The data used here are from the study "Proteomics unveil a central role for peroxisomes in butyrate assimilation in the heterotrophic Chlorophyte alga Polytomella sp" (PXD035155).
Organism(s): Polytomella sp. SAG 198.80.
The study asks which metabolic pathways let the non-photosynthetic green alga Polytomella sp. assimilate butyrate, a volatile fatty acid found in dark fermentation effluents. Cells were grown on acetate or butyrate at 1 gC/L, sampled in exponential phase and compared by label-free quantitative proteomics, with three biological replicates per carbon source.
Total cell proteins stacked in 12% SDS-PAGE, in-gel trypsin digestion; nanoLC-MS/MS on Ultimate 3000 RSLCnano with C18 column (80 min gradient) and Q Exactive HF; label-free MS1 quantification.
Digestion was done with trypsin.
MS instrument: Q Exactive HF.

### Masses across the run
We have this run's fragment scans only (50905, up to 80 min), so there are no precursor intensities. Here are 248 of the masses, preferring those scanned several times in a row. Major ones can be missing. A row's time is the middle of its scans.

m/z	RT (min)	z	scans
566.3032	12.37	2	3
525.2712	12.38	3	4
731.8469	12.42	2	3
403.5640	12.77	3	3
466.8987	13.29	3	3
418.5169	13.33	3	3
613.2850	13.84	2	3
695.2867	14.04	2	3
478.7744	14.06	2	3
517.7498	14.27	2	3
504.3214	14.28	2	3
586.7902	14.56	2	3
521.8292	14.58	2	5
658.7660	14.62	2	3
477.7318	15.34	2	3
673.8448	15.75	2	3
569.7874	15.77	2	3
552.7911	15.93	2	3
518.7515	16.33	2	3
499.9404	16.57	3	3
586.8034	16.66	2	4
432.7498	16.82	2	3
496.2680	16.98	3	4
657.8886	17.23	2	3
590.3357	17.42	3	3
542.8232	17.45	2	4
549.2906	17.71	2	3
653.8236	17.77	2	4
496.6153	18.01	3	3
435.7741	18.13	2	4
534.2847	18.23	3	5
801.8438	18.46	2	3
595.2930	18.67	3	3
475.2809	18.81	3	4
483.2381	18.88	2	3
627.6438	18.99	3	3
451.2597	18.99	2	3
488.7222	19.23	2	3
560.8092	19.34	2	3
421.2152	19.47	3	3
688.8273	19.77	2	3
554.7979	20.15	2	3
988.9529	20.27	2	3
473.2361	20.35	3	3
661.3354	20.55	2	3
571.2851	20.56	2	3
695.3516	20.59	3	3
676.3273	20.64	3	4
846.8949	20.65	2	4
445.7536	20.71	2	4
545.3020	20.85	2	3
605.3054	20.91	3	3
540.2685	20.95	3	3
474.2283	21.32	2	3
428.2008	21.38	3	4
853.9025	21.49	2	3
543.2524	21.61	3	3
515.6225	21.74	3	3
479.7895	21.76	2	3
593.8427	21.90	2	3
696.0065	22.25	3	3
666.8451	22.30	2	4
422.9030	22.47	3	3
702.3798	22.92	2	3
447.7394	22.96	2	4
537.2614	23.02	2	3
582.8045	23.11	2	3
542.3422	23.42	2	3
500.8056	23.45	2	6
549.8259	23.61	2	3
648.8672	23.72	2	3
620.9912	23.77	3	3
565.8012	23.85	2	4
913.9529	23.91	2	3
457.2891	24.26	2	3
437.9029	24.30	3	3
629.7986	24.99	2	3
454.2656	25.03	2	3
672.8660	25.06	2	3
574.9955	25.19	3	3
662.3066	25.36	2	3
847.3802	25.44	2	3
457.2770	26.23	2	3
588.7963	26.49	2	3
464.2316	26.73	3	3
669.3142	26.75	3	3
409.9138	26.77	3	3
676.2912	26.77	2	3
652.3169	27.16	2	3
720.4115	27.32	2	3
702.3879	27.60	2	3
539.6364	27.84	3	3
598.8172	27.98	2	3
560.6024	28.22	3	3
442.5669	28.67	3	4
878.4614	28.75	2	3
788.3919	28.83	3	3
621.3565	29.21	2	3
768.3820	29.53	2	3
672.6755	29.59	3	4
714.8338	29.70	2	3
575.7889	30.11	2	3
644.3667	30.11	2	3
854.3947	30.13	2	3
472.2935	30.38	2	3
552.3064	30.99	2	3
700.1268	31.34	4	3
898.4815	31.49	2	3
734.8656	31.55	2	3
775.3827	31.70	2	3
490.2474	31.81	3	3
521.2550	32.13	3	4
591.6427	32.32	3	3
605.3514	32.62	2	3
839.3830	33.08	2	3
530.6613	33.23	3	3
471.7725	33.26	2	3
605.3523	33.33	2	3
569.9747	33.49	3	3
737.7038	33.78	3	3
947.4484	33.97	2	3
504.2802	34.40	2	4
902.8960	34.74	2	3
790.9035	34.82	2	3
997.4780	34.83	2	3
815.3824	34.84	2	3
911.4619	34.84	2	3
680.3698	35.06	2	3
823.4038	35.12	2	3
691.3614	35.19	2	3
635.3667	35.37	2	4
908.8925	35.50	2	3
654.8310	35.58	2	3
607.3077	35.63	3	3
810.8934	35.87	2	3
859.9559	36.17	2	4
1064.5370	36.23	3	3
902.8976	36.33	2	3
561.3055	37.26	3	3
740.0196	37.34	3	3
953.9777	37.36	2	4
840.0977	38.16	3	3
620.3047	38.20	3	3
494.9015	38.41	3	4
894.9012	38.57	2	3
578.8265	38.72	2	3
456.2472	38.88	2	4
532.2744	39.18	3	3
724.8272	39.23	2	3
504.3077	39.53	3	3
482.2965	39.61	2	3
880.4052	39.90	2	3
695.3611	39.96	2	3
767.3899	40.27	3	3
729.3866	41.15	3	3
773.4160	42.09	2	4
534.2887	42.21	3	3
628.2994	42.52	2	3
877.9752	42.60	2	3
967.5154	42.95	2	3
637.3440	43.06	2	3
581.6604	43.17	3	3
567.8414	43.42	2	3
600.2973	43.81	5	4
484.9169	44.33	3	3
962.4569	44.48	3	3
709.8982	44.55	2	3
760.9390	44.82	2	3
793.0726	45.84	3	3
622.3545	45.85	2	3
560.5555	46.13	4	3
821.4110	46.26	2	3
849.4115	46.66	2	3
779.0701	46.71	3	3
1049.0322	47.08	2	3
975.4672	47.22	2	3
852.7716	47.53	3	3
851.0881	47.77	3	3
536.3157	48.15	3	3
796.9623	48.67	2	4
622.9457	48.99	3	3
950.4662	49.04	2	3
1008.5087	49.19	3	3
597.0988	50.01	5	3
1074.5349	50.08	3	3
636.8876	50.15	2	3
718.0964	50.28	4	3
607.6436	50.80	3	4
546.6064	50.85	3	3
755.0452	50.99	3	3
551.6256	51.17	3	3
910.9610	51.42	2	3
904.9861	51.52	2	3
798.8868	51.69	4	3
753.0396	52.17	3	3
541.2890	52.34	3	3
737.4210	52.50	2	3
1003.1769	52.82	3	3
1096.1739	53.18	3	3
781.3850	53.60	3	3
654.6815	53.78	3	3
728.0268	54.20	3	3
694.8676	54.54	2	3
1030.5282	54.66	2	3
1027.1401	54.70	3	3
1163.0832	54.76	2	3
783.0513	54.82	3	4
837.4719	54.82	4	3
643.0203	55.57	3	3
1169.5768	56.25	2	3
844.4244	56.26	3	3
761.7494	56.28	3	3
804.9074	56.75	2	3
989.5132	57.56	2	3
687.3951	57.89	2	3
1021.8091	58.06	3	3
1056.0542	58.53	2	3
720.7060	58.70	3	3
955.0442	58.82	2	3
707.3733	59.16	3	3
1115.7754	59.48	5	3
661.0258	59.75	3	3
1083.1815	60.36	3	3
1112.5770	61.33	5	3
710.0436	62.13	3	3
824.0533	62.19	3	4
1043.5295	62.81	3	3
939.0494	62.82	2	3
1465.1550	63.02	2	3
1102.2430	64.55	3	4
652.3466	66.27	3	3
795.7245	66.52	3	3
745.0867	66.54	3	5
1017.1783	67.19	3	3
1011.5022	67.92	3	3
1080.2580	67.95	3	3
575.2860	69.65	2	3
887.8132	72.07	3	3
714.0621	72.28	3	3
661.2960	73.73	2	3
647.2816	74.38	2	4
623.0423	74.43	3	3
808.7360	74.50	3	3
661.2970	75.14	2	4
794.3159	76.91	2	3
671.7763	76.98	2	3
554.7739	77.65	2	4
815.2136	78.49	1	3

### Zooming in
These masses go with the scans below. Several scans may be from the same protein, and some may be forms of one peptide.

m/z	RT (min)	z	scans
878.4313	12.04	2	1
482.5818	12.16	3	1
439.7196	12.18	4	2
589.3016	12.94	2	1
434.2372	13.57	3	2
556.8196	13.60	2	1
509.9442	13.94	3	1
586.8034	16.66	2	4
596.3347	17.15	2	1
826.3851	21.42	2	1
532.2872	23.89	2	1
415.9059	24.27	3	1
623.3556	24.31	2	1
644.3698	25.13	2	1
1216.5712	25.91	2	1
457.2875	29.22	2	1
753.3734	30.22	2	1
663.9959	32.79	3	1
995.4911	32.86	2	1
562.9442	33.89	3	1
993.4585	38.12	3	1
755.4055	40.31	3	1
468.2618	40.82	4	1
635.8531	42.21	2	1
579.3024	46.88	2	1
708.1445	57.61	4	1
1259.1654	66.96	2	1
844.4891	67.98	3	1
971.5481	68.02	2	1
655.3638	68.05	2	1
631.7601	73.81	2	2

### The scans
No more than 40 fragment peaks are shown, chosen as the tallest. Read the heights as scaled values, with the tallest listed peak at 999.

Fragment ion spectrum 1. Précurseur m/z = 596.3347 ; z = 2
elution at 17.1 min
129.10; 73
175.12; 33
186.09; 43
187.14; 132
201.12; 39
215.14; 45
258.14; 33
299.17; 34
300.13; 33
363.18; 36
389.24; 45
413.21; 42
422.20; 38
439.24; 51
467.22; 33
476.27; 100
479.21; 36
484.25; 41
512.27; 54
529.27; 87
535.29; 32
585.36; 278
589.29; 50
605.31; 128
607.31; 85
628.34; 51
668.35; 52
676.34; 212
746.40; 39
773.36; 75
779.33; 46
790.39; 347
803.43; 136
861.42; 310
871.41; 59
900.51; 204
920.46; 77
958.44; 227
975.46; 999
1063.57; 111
Annotation: y(1)-H2O+ 129.10; y(2)-H2O+ 258.14; y(3)+ 389.24; internal YSLD 479.21; y(5)+ 585.36; b(5)-H2O+ 589.29; b(5)+ 607.31; b(7)+ 803.43; y(8)+ 900.51; y(9)+ 1063.57
Leading candidate: KYSLDPVIEK
Conf.: fairly confident, 90%
Lower-ranked matches: none found
From: Phosphoglycerate kinase (A6XGS2, Polytomella parva)

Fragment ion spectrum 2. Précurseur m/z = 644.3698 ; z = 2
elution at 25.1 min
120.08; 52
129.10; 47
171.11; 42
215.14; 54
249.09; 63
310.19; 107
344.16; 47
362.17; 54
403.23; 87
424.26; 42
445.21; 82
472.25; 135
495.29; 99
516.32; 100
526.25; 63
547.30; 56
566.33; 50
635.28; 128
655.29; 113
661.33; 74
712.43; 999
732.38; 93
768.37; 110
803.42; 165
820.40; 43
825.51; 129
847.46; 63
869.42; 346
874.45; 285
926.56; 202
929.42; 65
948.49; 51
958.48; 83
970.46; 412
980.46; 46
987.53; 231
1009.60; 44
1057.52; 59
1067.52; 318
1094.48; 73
Annotation: y(1)-H2O+ 129.10; b(2)+ 215.14; b(3)-H2O+ 344.16; b(3)+ 362.17; y(4)+ 403.23; internal PVIN 424.26; b(4)-H2O+ 445.21; internal PVINA 495.29; y(5)+ 516.32; internal PVINAA 566.33; y(7)+ 712.43; y(8)+ 825.51; y(9)+ 926.56; y(10)-CH4SO+ 1009.60
Leading candidate: ITM[Oxidation]TLPVINAAK
Conf.: confident, 99%
Lower-ranked matches: none found
From: 6-phosphogluconolactonase (PPAR00522_LOCUS5963, A0A7S0UUJ4, Polytomella parva)

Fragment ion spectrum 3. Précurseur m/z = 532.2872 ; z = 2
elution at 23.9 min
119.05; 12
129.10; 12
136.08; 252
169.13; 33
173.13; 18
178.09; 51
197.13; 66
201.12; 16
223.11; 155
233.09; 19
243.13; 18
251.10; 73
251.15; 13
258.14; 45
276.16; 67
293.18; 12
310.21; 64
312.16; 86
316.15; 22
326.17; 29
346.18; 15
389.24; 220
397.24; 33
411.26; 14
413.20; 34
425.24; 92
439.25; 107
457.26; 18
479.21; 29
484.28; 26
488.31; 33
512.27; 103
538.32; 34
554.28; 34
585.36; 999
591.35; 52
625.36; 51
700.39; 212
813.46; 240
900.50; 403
Relative to scan 1, this peptide measures about 128.10 Da lighter. The peaks in common include that scan's y(3)+, y(5)+ and y(8)+. Moved by the same mass: scan 1's b(5)+ to 479.21 (b(4)+ here).
Annotation: y(1)-H2O+ 129.10; imm. Y 136.08; internal PV-CO 169.13; internal SL-CO 173.13; internal PV 197.13; internal SL 201.12; a(2)+ 223.11; b(2)-H2O+ 233.09; internal IE 243.13; b(2)+ 251.10; y(2)-H2O+ 258.14; y(2)+ 276.16; y(5)++ 293.18; internal PVI 310.21; internal DPV 312.16; internal SLD 316.15; internal LDP 326.17; b(3)-H2O+ 346.18; y(3)+ 389.24; internal SLDP 413.20; internal LDPV 425.24; internal PVIE 439.25; b(4)+ 479.21; y(4)+ 488.31; y(5)+ 585.36; y(6)+ 700.39; y(7)+ 813.46; y(8)+ 900.50
Leading candidate: YSLDPVIEK
Conf.: confident, 99%
Lower-ranked matches: none found
From: Phosphoglycerate kinase (A6XGS2, Polytomella parva)

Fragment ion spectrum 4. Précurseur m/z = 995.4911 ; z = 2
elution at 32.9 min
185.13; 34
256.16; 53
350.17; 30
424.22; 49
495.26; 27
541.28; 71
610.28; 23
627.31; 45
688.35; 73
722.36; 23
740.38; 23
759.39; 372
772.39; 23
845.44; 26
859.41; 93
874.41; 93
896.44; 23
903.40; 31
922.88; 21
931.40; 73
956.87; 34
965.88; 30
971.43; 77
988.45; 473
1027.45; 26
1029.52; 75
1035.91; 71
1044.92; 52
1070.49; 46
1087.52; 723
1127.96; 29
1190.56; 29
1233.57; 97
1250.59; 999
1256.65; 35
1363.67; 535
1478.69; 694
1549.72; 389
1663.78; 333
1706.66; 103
Annotation: b(2)+ 185.13; b(3)+ 256.16; b(5)-NH3+ 424.22; b(6)-NH3+ 495.26; y(5)+ 541.28; b(7)-NH3+ 610.28; b(7)+ 627.31; y(6)+ 688.35; b(8)+ 740.38; y(7)+ 759.39; y(8)+ 874.41; y(9)-NH3+ 971.43; y(9)+ 988.45; y(10)-NH3+ 1070.49; y(10)+ 1087.52; y(11)-NH3+ 1233.57; y(11)+ 1250.59; y(12)+ 1363.67; y(13)+ 1478.69; y(14)+ 1549.72; y(15)+ 1663.78
Leading candidate: ALAANADLYVNDAFGTAHR
Conf.: confident, 99%
Lower-ranked matches: none found
From: Phosphoglycerate kinase (A6XGS2, Polytomella parva)

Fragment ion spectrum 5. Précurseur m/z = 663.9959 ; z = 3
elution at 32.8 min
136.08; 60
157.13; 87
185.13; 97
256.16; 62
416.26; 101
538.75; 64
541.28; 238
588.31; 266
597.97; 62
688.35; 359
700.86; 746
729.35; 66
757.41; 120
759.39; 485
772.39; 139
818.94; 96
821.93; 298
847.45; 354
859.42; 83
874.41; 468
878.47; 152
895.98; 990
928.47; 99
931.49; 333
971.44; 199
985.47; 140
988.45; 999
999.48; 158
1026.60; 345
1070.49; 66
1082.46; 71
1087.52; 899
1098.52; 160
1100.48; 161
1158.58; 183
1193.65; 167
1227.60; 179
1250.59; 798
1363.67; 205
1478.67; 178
The same neutral mass as scan 4, at another charge and at about the same time. Shared peaks include that scan's y(5)+, y(6)+, y(7)+, y(8)+, y(9)+, y(10)+, y(11)+ and y(12)+.
Annotation: imm. Y 136.08; a(2)+ 157.13; b(2)+ 185.13; b(3)+ 256.16; y(5)+ 541.28; y(6)+ 688.35; y(7)+ 759.39; y(8)+ 874.41; y(9)-NH3+ 971.44; y(9)+ 988.45; y(10)-NH3+ 1070.49; y(10)+ 1087.52; y(11)+ 1250.59; y(12)+ 1363.67
Leading candidate: ALAANADLYVNDAFGTAHR
Conf.: confident, 99%
Lower-ranked matches: none found
From: Phosphoglycerate kinase (A6XGS2, Polytomella parva)

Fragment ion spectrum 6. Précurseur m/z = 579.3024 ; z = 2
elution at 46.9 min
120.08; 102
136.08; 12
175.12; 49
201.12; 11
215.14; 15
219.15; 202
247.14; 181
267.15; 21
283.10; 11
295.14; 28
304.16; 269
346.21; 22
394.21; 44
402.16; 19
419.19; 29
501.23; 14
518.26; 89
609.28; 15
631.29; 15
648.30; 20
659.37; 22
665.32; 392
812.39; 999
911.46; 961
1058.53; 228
Annotation: imm. F 120.08; y(1)+ 175.12; a(2)+ 219.15; b(2)+ 247.14; internal FF-CO 267.15; internal FF 295.14; y(2)+ 304.16; b(3)+ 346.21; internal FVF 394.21; y(3)-NH3+ 402.16; y(3)+ 419.19; y(4)-NH3+ 501.23; y(4)+ 518.26; y(5)-NH3+ 648.30; y(5)+ 665.32; y(6)+ 812.39; y(7)+ 911.46; y(8)+ 1058.53
Leading candidate: VFVFFVDER
Conf.: confident, 99%
Lower-ranked matches: none found
From: 6-phosphogluconolactonase (PPAR00522_LOCUS5963, A0A7S0UUJ4, Polytomella parva)

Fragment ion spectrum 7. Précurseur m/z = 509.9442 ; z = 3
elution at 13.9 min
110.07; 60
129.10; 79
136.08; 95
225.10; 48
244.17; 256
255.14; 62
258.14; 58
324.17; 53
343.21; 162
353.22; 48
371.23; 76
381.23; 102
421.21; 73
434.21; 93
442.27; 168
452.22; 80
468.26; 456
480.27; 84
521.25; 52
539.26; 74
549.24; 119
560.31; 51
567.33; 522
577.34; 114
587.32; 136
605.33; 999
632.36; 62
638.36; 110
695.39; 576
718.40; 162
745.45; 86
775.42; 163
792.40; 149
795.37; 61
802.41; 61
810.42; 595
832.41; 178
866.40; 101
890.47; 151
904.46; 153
Annotation: imm. H 110.07; y(1)-H2O+ 129.10; imm. Y 136.08; internal SH 225.10; y(2)+ 244.17; b(2)+ 258.14; internal VSH 324.17; b(3)-H2O+ 353.22; b(3)+ 371.23; y(3)+ 381.23; b(4)+ 442.27; y(4)+ 468.26; y(5)+ 567.33; a(5)+ 577.34; b(5)-H2O+ 587.32; b(5)+ 605.33; y(6)+ 638.36; y(7)+ 695.39; b(6)+ 718.40; y(8)-H2O+ 792.40; y(8)+ 810.42; b(8)+ 890.47
Leading candidate: KELAYLDGAVSHPK
Conf.: confident, 99%
Lower-ranked matches: none found
From: Phosphoglycerate kinase (A6XGS2, Polytomella parva)

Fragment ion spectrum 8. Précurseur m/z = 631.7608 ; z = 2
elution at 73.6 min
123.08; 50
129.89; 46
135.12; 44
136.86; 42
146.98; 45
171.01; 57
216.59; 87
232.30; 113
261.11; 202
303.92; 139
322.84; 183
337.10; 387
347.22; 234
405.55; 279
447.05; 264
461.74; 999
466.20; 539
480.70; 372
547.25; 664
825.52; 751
Annotation: y(5)+ 547.25
Leading candidate: GEVGEDEGEGER
Conf.: tentative, 50%
Lower-ranked matches: another sequence or form (tentative, 50%)
From: Transmembrane protein (PPAR00522_LOCUS2476, A0A7S0YAP0, Polytomella parva), if the peptide is right

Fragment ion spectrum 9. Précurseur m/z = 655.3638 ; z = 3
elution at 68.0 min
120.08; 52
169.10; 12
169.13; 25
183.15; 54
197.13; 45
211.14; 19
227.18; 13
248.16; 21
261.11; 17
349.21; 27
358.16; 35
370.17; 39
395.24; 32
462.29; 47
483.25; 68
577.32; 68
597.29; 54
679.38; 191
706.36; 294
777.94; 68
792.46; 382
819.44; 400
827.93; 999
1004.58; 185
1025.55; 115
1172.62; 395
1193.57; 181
Annotation: no assignments
Leading candidate: unknown

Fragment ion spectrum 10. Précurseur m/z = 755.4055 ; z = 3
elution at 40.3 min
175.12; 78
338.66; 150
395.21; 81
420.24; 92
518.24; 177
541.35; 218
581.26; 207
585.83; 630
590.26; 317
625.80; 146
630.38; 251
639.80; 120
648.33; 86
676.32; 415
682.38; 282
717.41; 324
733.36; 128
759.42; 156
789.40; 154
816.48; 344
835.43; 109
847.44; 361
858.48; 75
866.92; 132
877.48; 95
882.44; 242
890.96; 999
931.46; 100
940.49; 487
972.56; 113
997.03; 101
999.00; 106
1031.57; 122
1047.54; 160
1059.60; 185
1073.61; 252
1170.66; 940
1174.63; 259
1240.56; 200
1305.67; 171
Annotation: y(4)+ 420.24; y(6)+ 630.38; y(7)+ 717.41; y(8)+ 816.48; y(17)++ 835.43; y(10)+ 972.56; y(20)++ 999.00; y(21)++ 1047.54; y(11)+ 1059.60; y(12)+ 1174.63; y(13)+ 1305.67
Leading candidate: GIPPVMGGHLMDSGVVSPISVSK
Conf.: fairly confident, 90%
Lower-ranked matches: none found
From: 6-phosphogluconolactonase (PPAR00522_LOCUS5963, A0A7S0UUJ4, Polytomella parva)

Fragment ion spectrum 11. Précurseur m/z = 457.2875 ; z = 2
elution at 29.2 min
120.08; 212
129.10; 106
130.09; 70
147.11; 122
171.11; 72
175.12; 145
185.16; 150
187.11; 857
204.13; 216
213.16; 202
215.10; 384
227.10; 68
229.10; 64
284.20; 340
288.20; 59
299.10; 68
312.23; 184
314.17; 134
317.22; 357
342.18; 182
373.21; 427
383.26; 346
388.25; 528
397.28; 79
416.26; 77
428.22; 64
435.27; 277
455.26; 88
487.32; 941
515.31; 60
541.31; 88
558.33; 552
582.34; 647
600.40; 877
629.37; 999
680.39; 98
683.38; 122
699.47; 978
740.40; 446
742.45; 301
Annotation: y(1)-H2O+ 129.10; y(1)-NH3+ 130.09; y(1)+ 147.11; internal VA 171.11; internal VI-CO 185.16; a(2)+ 187.11; y(2)+ 204.13; internal VI 213.16; b(2)+ 215.10; internal IVA 284.20; internal VVI 312.23; b(3)+ 314.17; y(3)+ 317.22; internal VIVA 383.26; y(4)+ 388.25; internal IVAL 397.28; y(5)+ 487.32; y(6)+ 600.40; y(7)+ 699.47
Leading candidate: DVVIVALGK
Conf.: confident, 99%
Lower-ranked matches: none found
From: 6-phosphogluconolactonase (PPAR00522_LOCUS5963, A0A7S0UUJ4, Polytomella parva)

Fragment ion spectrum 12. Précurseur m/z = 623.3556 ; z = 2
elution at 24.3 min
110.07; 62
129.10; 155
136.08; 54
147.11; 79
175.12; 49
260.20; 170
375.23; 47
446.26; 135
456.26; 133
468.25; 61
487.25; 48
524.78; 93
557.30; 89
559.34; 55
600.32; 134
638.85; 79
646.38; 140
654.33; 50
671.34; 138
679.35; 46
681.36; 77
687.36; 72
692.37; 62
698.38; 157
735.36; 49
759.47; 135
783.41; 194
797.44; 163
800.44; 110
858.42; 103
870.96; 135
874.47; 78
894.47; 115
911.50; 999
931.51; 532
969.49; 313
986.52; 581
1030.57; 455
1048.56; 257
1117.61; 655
Annotation: y(1)-H2O+ 129.10; y(1)+ 147.11; y(2)+ 260.20; y(3)+ 375.23; y(4)+ 446.26; b(5)+ 487.25; y(5)+ 559.34; b(6)+ 600.32; y(6)+ 646.38; b(7)+ 687.36; y(7)+ 759.47; b(8)+ 800.44; y(8)+ 874.47; y(9)+ 931.51; b(10)-NH3+ 969.49; b(10)+ 986.52; y(10)+ 1030.57; y(11)+ 1117.61
Leading candidate: KSVGDLSIADLK
Conf.: confident, 99%
Lower-ranked matches: none found
From: Phosphoglycerate kinase (A6XGS2, Polytomella parva)

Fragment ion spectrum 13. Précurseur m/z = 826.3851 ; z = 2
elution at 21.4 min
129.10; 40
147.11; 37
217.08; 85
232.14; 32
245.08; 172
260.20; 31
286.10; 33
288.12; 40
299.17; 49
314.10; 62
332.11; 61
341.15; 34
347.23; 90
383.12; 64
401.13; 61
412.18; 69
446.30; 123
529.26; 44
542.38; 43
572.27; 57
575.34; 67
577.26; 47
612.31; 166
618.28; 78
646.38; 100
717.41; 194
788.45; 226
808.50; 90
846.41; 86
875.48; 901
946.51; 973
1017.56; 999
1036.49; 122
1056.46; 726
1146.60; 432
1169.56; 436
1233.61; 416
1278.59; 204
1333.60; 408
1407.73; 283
Annotation: y(1)-H2O+ 129.10; y(1)+ 147.11; a(2)+ 217.08; b(2)+ 245.08; y(2)+ 260.20; internal SEA 288.12; b(3)-H2O+ 314.10; b(3)+ 332.11; y(3)+ 347.23; b(4)-H2O+ 401.13; y(4)+ 446.30; y(5)+ 575.34; y(6)+ 646.38; y(7)+ 717.41; y(8)+ 788.45; y(9)+ 875.48; y(10)+ 946.51; y(11)+ 1017.56; y(12)+ 1146.60
Leading candidate: DESSSEAASAAAEVSLK
Conf.: confident, 99%
Lower-ranked matches: none found
From: Uncharacterized protein (PPAR00522_LOCUS5921, A0A7S0YCV1, Polytomella parva)

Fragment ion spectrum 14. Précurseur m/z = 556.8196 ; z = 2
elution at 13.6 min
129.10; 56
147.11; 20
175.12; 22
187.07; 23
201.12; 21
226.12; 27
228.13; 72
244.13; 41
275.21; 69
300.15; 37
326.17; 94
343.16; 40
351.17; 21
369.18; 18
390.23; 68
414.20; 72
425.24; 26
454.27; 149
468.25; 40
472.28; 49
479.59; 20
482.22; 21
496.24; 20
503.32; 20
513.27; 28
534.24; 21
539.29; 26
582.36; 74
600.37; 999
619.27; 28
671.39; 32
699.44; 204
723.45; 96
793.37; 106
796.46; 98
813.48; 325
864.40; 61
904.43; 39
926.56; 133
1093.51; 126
Annotation: y(1)-H2O+ 129.10; y(1)+ 147.11; b(2)+ 187.07; internal LN 228.13; internal DK 244.13; y(2)+ 275.21; b(3)+ 300.15; internal PLD 326.17; internal DLN 343.16; y(3)+ 390.23; b(4)+ 414.20; internal VPLD 425.24; internal PLDK 454.27; b(5)-NH3+ 496.24; y(4)+ 503.32; b(5)+ 513.27; y(5)-H2O+ 582.36; y(5)+ 600.37; y(6)+ 699.44; y(7)-NH3+ 796.46; y(7)+ 813.48; y(8)+ 926.56
Leading candidate: ADLNVPLDKK
Conf.: confident, 99%
Lower-ranked matches: none found
From: Phosphoglycerate kinase (A6XGS2, Polytomella parva)

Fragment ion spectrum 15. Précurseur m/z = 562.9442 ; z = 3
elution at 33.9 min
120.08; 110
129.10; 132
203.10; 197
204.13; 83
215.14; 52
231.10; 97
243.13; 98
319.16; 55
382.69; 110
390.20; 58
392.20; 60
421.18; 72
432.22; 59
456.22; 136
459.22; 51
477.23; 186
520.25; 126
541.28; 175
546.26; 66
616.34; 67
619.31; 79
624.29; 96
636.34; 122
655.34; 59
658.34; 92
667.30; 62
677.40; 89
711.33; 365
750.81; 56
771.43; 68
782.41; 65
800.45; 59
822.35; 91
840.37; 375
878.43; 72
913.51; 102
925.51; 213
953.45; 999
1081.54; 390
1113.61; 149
Annotation: imm. F 120.08; y(1)-H2O+ 129.10; a(2)+ 203.10; y(2)+ 204.13; internal LE-CO 215.14; b(2)+ 231.10; internal LE 243.13; y(3)+ 319.16; y(4)+ 390.20; y(5)-H2O+ 459.22; y(5)+ 477.23; y(10)++ 541.28; y(6)+ 624.29; y(12)++ 655.34; y(7)+ 711.33; y(8)-H2O+ 822.35; y(8)+ 840.37; y(9)+ 953.45; y(10)+ 1081.54
Leading candidate: TEFDIKLESFSADGK
Conf.: confident, 99%
Lower-ranked matches: none found
From: Ribosomal protein L7/L12 C-terminal domain-containing protein (PPAR00522_LOCUS6302, A0A7S0URM6, Polytomella parva)

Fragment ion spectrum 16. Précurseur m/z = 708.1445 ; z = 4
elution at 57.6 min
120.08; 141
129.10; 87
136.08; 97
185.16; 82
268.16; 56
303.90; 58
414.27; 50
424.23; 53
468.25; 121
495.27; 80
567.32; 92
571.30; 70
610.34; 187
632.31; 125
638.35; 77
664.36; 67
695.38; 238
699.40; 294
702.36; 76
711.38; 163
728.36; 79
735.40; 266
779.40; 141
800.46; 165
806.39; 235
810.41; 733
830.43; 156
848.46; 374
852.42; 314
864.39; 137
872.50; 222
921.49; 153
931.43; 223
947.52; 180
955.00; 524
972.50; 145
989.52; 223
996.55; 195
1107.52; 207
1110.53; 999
Relative to scan 7, the neutral mass is about 1301.74 Da heavier. Shared peaks include scan 7's y(4)+, y(5)+, y(6)+, y(7)+ and y(8)+.
Annotation: imm. F 120.08; y(1)-H2O+ 129.10; imm. Y 136.08; internal PAV 268.16; y(12)+++ 424.23; y(4)+ 468.25; y(5)+ 567.32; y(6)+ 638.35; y(7)+ 695.38; b(8)+ 800.46; y(8)+ 810.41; b(16)++ 872.50; b(9)+ 947.52
Leading candidate: YLKPAVAGFLLEKELAYLDGAVSHPK
Conf.: fairly confident, 90%
Lower-ranked matches: none found
From: Phosphoglycerate kinase (A6XGS2, Polytomella parva)

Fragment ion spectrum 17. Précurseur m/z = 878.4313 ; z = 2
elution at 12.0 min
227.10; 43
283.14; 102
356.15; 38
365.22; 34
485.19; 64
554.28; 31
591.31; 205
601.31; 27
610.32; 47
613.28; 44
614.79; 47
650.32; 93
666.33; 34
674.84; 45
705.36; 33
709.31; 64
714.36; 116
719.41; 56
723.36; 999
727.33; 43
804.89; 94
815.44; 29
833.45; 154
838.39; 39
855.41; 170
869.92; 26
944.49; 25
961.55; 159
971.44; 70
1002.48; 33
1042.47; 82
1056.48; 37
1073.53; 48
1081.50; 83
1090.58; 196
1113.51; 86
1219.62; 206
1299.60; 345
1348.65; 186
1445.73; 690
Annotation: internal PE 227.10; a(2)+ 283.14; internal PEE 356.15; y(3)+ 365.22; internal PEEE 485.19; y(5)+ 591.31; y(10)-H2O++ 601.31; y(10)++ 610.32; internal PEEEK 613.28; y(11)-NH3++ 666.33; y(11)++ 674.84; y(12)-H2O++ 714.36; y(6)+ 719.41; y(12)++ 723.36; internal PEEEKN 727.33; y(13)++ 804.89; y(7)-H2O+ 815.44; y(7)+ 833.45; p-NH3++ 869.92; y(8)+ 961.55; y(9)+ 1090.58; y(10)+ 1219.62; y(11)+ 1348.65; y(12)+ 1445.73
Leading candidate: FYPEEEKNKPEFAK
Conf.: confident, 99%
Lower-ranked matches: none found
From: Phosphoglycerate kinase (A6XGS2, Polytomella parva)

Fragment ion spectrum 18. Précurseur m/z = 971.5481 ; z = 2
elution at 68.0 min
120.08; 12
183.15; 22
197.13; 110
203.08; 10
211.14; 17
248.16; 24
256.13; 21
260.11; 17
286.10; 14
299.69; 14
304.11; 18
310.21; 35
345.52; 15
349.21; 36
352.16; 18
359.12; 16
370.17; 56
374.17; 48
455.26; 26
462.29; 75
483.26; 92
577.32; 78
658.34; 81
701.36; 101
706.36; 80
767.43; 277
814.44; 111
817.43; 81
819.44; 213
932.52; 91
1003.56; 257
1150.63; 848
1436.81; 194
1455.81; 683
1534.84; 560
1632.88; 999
Annotation: imm. F 120.08; internal PI-CO 183.15; b(2)+ 197.13; internal PI 211.14; y(2)+ 248.16; internal PAS 256.13; b(3)+ 310.21; y(3)+ 349.21; internal PASN 370.17; y(4)+ 462.29; internal PASNI 483.26; y(5)+ 577.32; y(6)+ 706.36; y(7)+ 819.44; y(8)+ 932.52; y(9)+ 1003.56; y(10)+ 1150.63; y(15)+ 1632.88
Leading candidate: VPIPASNIFAILEDLTTK
Conf.: confident, 99%
Lower-ranked matches: none found
From: 6-phosphogluconolactonase (PPAR00522_LOCUS5963, A0A7S0UUJ4, Polytomella parva)

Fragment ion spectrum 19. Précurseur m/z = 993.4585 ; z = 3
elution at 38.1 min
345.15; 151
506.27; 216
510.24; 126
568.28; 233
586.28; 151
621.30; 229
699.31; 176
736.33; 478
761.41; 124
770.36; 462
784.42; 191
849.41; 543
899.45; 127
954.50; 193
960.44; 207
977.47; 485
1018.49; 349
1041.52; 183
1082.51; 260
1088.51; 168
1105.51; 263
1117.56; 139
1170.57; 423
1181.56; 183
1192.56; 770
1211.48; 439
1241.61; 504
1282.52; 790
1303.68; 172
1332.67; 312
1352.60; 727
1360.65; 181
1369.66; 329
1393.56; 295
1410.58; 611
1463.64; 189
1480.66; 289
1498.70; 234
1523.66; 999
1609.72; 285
Annotation: y(4)+ 506.27; y(5)+ 621.30; y(6)+ 736.33; y(7)+ 849.41; y(8)-NH3+ 960.44; y(8)+ 977.47; b(9)+ 1041.52; y(9)-NH3+ 1088.51; y(9)+ 1105.51; b(10)+ 1170.57; y(10)+ 1192.56; b(11)+ 1241.61; y(11)+ 1352.60; b(12)+ 1369.66; y(12)-NH3+ 1463.64; y(12)+ 1480.66; b(13)+ 1498.70; y(13)+ 1609.72
Leading candidate: ELLLSGHYQEAQEQC[Carbamidomethyl]SQQIDDLMSR
Conf.: confident, 99%
Lower-ranked matches: none found
From: Uncharacterized protein (PPAR00522_LOCUS5921, A0A7S0YCV1, Polytomella parva)

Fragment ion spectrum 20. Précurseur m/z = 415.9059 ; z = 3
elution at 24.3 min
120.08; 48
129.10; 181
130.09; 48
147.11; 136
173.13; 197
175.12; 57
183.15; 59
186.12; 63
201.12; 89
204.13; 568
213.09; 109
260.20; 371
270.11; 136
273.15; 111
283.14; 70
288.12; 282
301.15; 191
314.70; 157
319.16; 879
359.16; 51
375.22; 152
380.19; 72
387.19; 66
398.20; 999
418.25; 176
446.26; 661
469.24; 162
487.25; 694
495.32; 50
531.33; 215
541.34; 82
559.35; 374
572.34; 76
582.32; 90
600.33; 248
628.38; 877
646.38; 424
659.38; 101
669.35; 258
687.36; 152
Same neutral mass as scan 12, at another charge and at about the same time. Shared peaks include that scan's b(6)+, b(7)+, y(1)+, y(2)+, y(3)+, y(4)+, y(5)+ and y(6)+.
Annotation: y(1)-H2O+ 129.10; y(1)-NH3+ 130.09; y(1)+ 147.11; y(2)+ 260.20; internal SVGD 359.16; y(3)+ 375.22; internal SIAD 387.19; y(4)+ 446.26; b(5)-H2O+ 469.24; b(5)+ 487.25; y(5)-H2O+ 541.34; y(5)+ 559.35; a(6)+ 572.34; b(6)-H2O+ 582.32; b(6)+ 600.33; y(6)+ 646.38; b(7)-H2O+ 669.35; b(7)+ 687.36
Leading candidate: KSVGDLSIADLK
Conf.: confident, 99%
Lower-ranked matches: none found
From: Phosphoglycerate kinase (A6XGS2, Polytomella parva)

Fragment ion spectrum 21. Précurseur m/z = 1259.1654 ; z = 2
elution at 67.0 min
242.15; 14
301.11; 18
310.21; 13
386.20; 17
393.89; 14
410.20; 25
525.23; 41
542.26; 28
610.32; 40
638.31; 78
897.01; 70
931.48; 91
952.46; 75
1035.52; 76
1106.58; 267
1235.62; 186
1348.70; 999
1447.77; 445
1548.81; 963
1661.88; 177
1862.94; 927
Annotation: b(2)+ 242.15; internal ADN 301.11; b(4)-H2O+ 410.20; b(5)-NH3+ 525.23; b(5)+ 542.26; b(6)-NH3+ 638.31; y(7)-NH3+ 931.48; b(9)-NH3+ 952.46; y(9)+ 1106.58; y(10)+ 1235.62; y(11)+ 1348.70; y(12)+ 1447.77; y(13)+ 1548.81; y(14)+ 1661.88; y(16)+ 1862.94
Leading candidate: QLADNISNLTVLEASW[Dioxidation]LSEILR
Conf.: doubtful, 35%
Lower-ranked matches: another sequence or form (leaning, 65%)
From: Ribosomal protein L7/L12 C-terminal domain-containing protein (PPAR00522_LOCUS6302, A0A7S0URM6, Polytomella parva), if the peptide is right

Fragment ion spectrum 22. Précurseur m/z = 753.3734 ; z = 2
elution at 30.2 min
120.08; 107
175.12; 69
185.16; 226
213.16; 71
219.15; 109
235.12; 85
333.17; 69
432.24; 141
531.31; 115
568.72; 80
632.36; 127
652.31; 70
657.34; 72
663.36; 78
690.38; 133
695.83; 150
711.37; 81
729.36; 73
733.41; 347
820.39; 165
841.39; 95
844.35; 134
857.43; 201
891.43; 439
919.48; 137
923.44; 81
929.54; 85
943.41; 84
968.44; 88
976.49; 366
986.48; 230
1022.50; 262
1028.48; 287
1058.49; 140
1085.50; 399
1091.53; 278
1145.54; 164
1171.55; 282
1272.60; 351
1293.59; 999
Annotation: a(2)+ 185.16; b(2)+ 213.16; y(3)+ 333.17; y(4)+ 432.24; y(5)+ 531.31; y(6)+ 632.36; y(7)+ 733.41; y(8)+ 919.48; y(10)+ 1091.53; y(12)+ 1293.59
Leading candidate: IVSDDGWTTVVDAK
Conf.: confident, 99%
Lower-ranked matches: none found
From: Uncharacterized protein (PPAR00522_LOCUS5921, A0A7S0YCV1, Polytomella parva)

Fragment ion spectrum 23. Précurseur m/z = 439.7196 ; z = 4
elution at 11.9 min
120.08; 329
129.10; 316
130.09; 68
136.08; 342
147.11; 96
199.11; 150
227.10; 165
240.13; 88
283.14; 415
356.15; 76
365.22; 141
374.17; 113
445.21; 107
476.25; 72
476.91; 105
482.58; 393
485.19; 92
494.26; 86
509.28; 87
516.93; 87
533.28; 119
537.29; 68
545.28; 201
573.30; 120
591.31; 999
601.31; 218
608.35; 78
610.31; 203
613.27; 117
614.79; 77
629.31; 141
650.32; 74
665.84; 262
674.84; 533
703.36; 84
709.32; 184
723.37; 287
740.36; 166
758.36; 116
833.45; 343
Same neutral mass as scan 17, at another charge and at about the same time. Shared peaks include scan 17's y(3)+, y(5)+, y(7)+, y(10)++, y(11)++ and y(12)++.
Annotation: imm. F 120.08; y(1)-H2O+ 129.10; y(1)-NH3+ 130.09; imm. Y 136.08; y(1)+ 147.11; internal PE-CO 199.11; internal PE 227.10; a(2)+ 283.14; internal PEE 356.15; y(3)+ 365.22; internal PEF 374.17; internal PEFA 445.21; y(4)-H2O+ 476.25; y(12)+++ 482.58; internal PEEE 485.19; y(4)+ 494.26; y(9)-NH3++ 537.29; y(5)-H2O+ 573.30; y(5)+ 591.31; y(10)++ 610.31; y(11)-H2O++ 665.84; y(11)++ 674.84; y(12)++ 723.37; y(7)+ 833.45
Leading candidate: FYPEEEKNKPEFAK
Conf.: confident, 99%
Lower-ranked matches: none found
From: Phosphoglycerate kinase (A6XGS2, Polytomella parva)

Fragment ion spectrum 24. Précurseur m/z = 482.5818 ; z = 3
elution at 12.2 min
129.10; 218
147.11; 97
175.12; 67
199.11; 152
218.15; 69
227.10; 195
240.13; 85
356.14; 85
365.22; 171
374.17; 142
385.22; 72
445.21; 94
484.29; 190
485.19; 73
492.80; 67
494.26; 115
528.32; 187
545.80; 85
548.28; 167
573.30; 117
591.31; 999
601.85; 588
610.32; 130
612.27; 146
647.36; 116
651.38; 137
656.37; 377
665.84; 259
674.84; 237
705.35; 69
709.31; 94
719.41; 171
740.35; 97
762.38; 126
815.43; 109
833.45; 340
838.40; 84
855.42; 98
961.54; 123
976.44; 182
Relative to scan 17, the neutral mass is about 310.12 Da lighter. The peaks in common include scan 17's y(3)+, y(5)+, y(6)+, y(7)+, y(8)+, y(10)++ and y(11)++.
Annotation: y(1)-H2O+ 129.10; y(1)+ 147.11; a(2)+ 199.11; y(2)+ 218.15; b(2)+ 227.10; b(3)+ 356.14; y(3)+ 365.22; internal PEF 374.17; internal PEFA 445.21; b(4)+ 485.19; y(4)+ 494.26; y(9)++ 545.80; y(5)-H2O+ 573.30; y(5)+ 591.31; y(10)++ 610.32; y(11)-H2O++ 665.84; y(11)++ 674.84; b(6)-H2O+ 709.31; y(6)+ 719.41; y(7)-H2O+ 815.43; y(7)+ 833.45; b(7)-NH3+ 838.40; b(7)+ 855.42; y(8)+ 961.54
Leading candidate: PEEEKNKPEFAK
Conf.: confident, 99%
Lower-ranked matches: none found
From: Phosphoglycerate kinase (A6XGS2, Polytomella parva)

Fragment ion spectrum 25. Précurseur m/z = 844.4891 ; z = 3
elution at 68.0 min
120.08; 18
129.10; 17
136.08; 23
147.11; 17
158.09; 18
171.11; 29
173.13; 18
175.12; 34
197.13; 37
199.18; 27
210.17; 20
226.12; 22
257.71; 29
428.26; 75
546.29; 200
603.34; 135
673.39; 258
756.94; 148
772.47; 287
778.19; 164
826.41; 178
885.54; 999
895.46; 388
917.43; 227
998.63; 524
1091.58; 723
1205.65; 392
Annotation: y(1)-NH3+ 158.09; y(1)+ 175.12; internal PV 197.13; a(2)+ 199.18; b(10)++ 546.29; y(6)+ 673.39; y(7)+ 772.47; y(8)+ 885.54; b(8)+ 895.46; y(9)+ 998.63; b(10)+ 1091.58
Leading candidate: LLDDRNPAPVLIDTLLVVSQLAR
Conf.: fairly confident, 90%
Lower-ranked matches: none found
From: non-specific serine/threonine protein kinase (PPAR00522_LOCUS18209, A0A7S0YP90, Polytomella parva)

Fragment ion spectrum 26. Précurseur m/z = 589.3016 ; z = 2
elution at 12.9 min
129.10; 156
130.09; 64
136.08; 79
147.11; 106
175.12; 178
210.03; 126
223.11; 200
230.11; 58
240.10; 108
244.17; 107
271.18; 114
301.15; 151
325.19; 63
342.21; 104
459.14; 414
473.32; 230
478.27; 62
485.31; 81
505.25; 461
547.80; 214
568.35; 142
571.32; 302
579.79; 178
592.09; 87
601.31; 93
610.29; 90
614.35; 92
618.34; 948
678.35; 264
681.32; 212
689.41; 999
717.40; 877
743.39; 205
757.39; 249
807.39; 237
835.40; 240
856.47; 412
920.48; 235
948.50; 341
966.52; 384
Annotation: y(1)-H2O+ 129.10; y(1)-NH3+ 130.09; y(1)+ 147.11; b(2)-NH3+ 240.10; a(3)+ 342.21; y(4)+ 478.27; y(5)-CH4SO+ 485.31; b(5)-H2O+ 610.29; y(6)-CH4SO+ 614.35; y(6)+ 678.35; b(6)-H2O+ 681.32; y(7)-CH4SO+ 743.39; y(7)+ 807.39; y(8)+ 920.48
Leading candidate: QQLEEAM[Oxidation]ALK selected as M+1
Conf.: confident, 99%
Lower-ranked matches: none found
From: Uncharacterized protein (PPAR00522_LOCUS5921, A0A7S0YCV1, Polytomella parva)

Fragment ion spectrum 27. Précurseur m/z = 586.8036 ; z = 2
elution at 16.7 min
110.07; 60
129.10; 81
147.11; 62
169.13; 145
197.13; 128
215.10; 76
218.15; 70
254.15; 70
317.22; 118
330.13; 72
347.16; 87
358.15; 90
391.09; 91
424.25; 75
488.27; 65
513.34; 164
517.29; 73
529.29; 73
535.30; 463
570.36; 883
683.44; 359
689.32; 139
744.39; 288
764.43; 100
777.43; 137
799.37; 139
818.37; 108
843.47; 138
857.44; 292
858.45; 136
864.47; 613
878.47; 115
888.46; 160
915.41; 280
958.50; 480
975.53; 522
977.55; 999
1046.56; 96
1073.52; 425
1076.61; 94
Annotation: y(1)-H2O+ 129.10; y(1)+ 147.11; b(2)+ 215.10; y(2)+ 218.15; internal GPV 254.15; y(3)+ 317.22; b(3)+ 330.13; internal DDC[Carbamidomethyl] 391.09; y(5)+ 513.34; y(6)+ 570.36; y(7)+ 683.44; y(8)+ 843.47; y(9)+ 958.50; y(10)+ 1073.52
Leading candidate: VDDC[Carbamidomethyl]IGPVVAK
Conf.: confident, 99%
Lower-ranked matches: none found
From: Phosphoglycerate kinase (A6XGS2, Polytomella parva)

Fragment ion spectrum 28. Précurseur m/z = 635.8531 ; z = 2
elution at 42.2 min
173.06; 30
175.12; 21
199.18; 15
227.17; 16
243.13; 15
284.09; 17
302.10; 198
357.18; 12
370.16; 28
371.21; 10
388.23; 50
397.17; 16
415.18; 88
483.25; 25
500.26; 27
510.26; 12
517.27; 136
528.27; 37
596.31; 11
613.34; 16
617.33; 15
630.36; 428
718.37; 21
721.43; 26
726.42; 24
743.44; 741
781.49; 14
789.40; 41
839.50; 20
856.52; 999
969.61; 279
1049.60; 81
Annotation: b(2)+ 173.06; y(1)+ 175.12; internal IL-CO 199.18; internal IL 227.17; internal EI 243.13; b(3)-H2O+ 284.09; b(3)+ 302.10; internal LEN 357.18; y(3)-NH3+ 371.21; y(3)+ 388.23; b(4)-H2O+ 397.17; b(4)+ 415.18; b(5)-H2O+ 510.26; y(4)+ 517.27; b(5)+ 528.27; y(5)+ 630.36; y(6)-NH3+ 726.42; y(6)+ 743.44; y(7)-NH3+ 839.50; y(7)+ 856.52; y(8)+ 969.61
Leading candidate: DGEILLLENVR
Conf.: confident, 99%
Lower-ranked matches: none found
From: Phosphoglycerate kinase (A6XGS2, Polytomella parva)

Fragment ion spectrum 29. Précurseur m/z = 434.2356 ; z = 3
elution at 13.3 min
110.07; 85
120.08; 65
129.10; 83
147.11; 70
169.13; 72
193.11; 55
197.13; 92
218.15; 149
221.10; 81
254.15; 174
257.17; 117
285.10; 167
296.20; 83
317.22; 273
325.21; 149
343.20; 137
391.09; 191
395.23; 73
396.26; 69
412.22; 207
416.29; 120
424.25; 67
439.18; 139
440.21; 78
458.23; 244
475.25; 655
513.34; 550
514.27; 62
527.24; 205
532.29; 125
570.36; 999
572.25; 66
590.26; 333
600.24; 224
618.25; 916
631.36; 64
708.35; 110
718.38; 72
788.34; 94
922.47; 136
Compared with scan 27, this peptide measures about 128.09 Da heavier. Recurring here: that scan's y(1)+, y(2)+, y(3)+, y(5)+ and y(6)+. Shifted by that mass: scan 27's b(2)+ to 343.20 (b(3)+ here), b(3)+ to 458.23 (b(4)+ here).
Annotation: y(1)-H2O+ 129.10; y(1)+ 147.11; internal PV-CO 169.13; internal PV 197.13; y(2)+ 218.15; b(4)-NH3++ 221.10; internal GPV 254.15; y(5)++ 257.17; internal PVV 296.20; y(3)+ 317.22; b(3)+ 343.20; internal DDC[Carbamidomethyl] 391.09; y(4)+ 416.29; b(4)-H2O+ 440.21; b(4)+ 458.23; y(5)+ 513.34; y(6)+ 570.36; a(5)+ 590.26; b(5)-H2O+ 600.24; b(5)+ 618.25
Leading candidate: KVDDC[Carbamidomethyl]IGPVVAK
Conf.: confident, 99%
Lower-ranked matches: none found
From: Phosphoglycerate kinase (A6XGS2, Polytomella parva)

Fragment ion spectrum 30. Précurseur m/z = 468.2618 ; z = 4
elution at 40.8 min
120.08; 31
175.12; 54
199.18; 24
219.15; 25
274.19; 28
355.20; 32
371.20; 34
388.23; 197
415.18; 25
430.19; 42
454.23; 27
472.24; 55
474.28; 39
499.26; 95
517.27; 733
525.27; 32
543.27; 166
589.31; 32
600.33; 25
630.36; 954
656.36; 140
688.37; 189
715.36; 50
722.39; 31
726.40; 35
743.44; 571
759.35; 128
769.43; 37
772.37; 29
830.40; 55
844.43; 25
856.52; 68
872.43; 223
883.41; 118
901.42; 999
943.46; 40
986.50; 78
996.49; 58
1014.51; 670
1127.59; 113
Against scan 28, this peptide measures about 599.33 Da heavier. Shared peaks include that scan's y(1)+, y(3)+, y(4)+, y(5)+, y(6)+ and y(7)+. Shifted by that mass: that scan's b(3)+ to 901.42 (b(9)+ here), b(4)+ to 1014.51 (b(10)+ here), b(5)+ to 1127.59 (b(11)+ here).
Annotation: y(1)+ 175.12; y(2)+ 274.19; y(3)-NH3+ 371.20; y(3)+ 388.23; internal DGEI 415.18; internal KDGE 430.19; b(5)-H2O+ 454.23; b(5)+ 472.24; y(4)-H2O+ 499.26; y(4)+ 517.27; b(6)+ 600.33; y(5)+ 630.36; b(7)+ 715.36; y(6)+ 743.44; y(7)+ 856.52; b(9)-H2O+ 883.41; b(9)+ 901.42; b(10)-H2O+ 996.49; b(10)+ 1014.51; b(11)+ 1127.59
Leading candidate: AASELKDGEILLLENVR
Conf.: confident, 99%
Lower-ranked matches: none found
From: Phosphoglycerate kinase (A6XGS2, Polytomella parva)

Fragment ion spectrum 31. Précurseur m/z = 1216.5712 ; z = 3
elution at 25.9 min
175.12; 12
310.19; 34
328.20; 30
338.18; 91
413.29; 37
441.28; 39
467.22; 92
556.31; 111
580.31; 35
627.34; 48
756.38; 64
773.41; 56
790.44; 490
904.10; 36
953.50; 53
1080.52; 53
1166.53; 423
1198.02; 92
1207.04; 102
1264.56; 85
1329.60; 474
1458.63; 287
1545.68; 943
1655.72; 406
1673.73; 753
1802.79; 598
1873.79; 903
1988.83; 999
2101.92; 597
Annotation: no assignments
Leading candidate: unassigned

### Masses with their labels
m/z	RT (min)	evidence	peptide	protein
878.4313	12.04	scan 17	FYPEEEKNKPEFAK	Phosphoglycerate kinase (A6XGS2)
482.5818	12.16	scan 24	PEEEKNKPEFAK	Phosphoglycerate kinase (A6XGS2)
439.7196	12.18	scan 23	FYPEEEKNKPEFAK	Phosphoglycerate kinase (A6XGS2)
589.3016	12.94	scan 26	QQLEEAM[Oxidation]ALK selected as M+1	Uncharacterized protein (A0A7S0YCV1)
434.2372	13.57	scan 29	KVDDC[Carbamidomethyl]IGPVVAK	Phosphoglycerate kinase (A6XGS2)
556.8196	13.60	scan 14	ADLNVPLDKK	Phosphoglycerate kinase (A6XGS2)
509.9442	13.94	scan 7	KELAYLDGAVSHPK	Phosphoglycerate kinase (A6XGS2)
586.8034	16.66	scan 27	VDDC[Carbamidomethyl]IGPVVAK	Phosphoglycerate kinase (A6XGS2)
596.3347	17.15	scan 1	KYSLDPVIEK	Phosphoglycerate kinase (A6XGS2)
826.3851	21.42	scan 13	DESSSEAASAAAEVSLK	Uncharacterized protein (A0A7S0YCV1)
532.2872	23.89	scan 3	YSLDPVIEK	Phosphoglycerate kinase (A6XGS2)
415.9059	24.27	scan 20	KSVGDLSIADLK	Phosphoglycerate kinase (A6XGS2)
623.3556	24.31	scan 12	KSVGDLSIADLK	Phosphoglycerate kinase (A6XGS2)
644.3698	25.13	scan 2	ITM[Oxidation]TLPVINAAK	6-phosphogluconolactonase (A0A7S0UUJ4)
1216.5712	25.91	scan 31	unlabelled	-
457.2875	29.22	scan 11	DVVIVALGK	6-phosphogluconolactonase (A0A7S0UUJ4)
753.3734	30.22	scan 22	IVSDDGWTTVVDAK	Uncharacterized protein (A0A7S0YCV1)
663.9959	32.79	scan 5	ALAANADLYVNDAFGTAHR	Phosphoglycerate kinase (A6XGS2)
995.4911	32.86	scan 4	ALAANADLYVNDAFGTAHR	Phosphoglycerate kinase (A6XGS2)
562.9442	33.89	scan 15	TEFDIKLESFSADGK	Ribosomal protein L7/L12 C-terminal domain-containing protein (A0A7S0URM6)
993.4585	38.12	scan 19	ELLLSGHYQEAQEQC[Carbamidomethyl]SQQIDDLMSR	Uncharacterized protein (A0A7S0YCV1)
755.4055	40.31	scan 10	GIPPVMGGHLMDSGVVSPISVSK	6-phosphogluconolactonase (A0A7S0UUJ4)
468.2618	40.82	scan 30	AASELKDGEILLLENVR	Phosphoglycerate kinase (A6XGS2)
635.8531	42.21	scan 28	DGEILLLENVR	Phosphoglycerate kinase (A6XGS2)
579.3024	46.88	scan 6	VFVFFVDER	6-phosphogluconolactonase (A0A7S0UUJ4)
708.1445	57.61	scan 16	YLKPAVAGFLLEKELAYLDGAVSHPK	Phosphoglycerate kinase (A6XGS2)
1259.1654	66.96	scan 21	QLADNISNLTVLEASW[Dioxidation]LSEILR (only a guess)	Ribosomal protein L7/L12 C-terminal domain-containing protein (A0A7S0URM6), if the peptide is right
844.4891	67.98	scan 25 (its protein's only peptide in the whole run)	LLDDRNPAPVLIDTLLVVSQLAR	non-specific serine/threonine protein kinase (A0A7S0YP90) (rests on one peptide)
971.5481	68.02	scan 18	VPIPASNIFAILEDLTTK	6-phosphogluconolactonase (A0A7S0UUJ4)
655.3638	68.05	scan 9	unlabelled	-
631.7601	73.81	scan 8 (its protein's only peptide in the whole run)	GEVGEDEGEGER (uncertain)	Transmembrane protein (A0A7S0YAP0), if the peptide is right (rests on one peptide)

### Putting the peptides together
- Scans 1, 3, 4, 5, 7, 12, 14, 16, 17, 20, 23, 24, 27, 28, 29 and 30: 13 peptides of Phosphoglycerate kinase (A6XGS2, Polytomella parva). These scans cover residues 39-50, 58-67, 110-119, 130-191 and 202-227 of its 259 residues.
- Scans 2, 6, 10, 11 and 18: 5 peptides of 6-phosphogluconolactonase (PPAR00522_LOCUS5963, A0A7S0UUJ4, Polytomella parva). These scans cover residues 59-81, 161-169, 191-208 and 281-301 of its 359 residues.
- Scans 13, 19, 22 and 26: 4 peptides of Uncharacterized protein (PPAR00522_LOCUS5921, A0A7S0YCV1, Polytomella parva). These scans cover residues 101-110, 298-322, 386-402 and 439-452 of its 724 residues.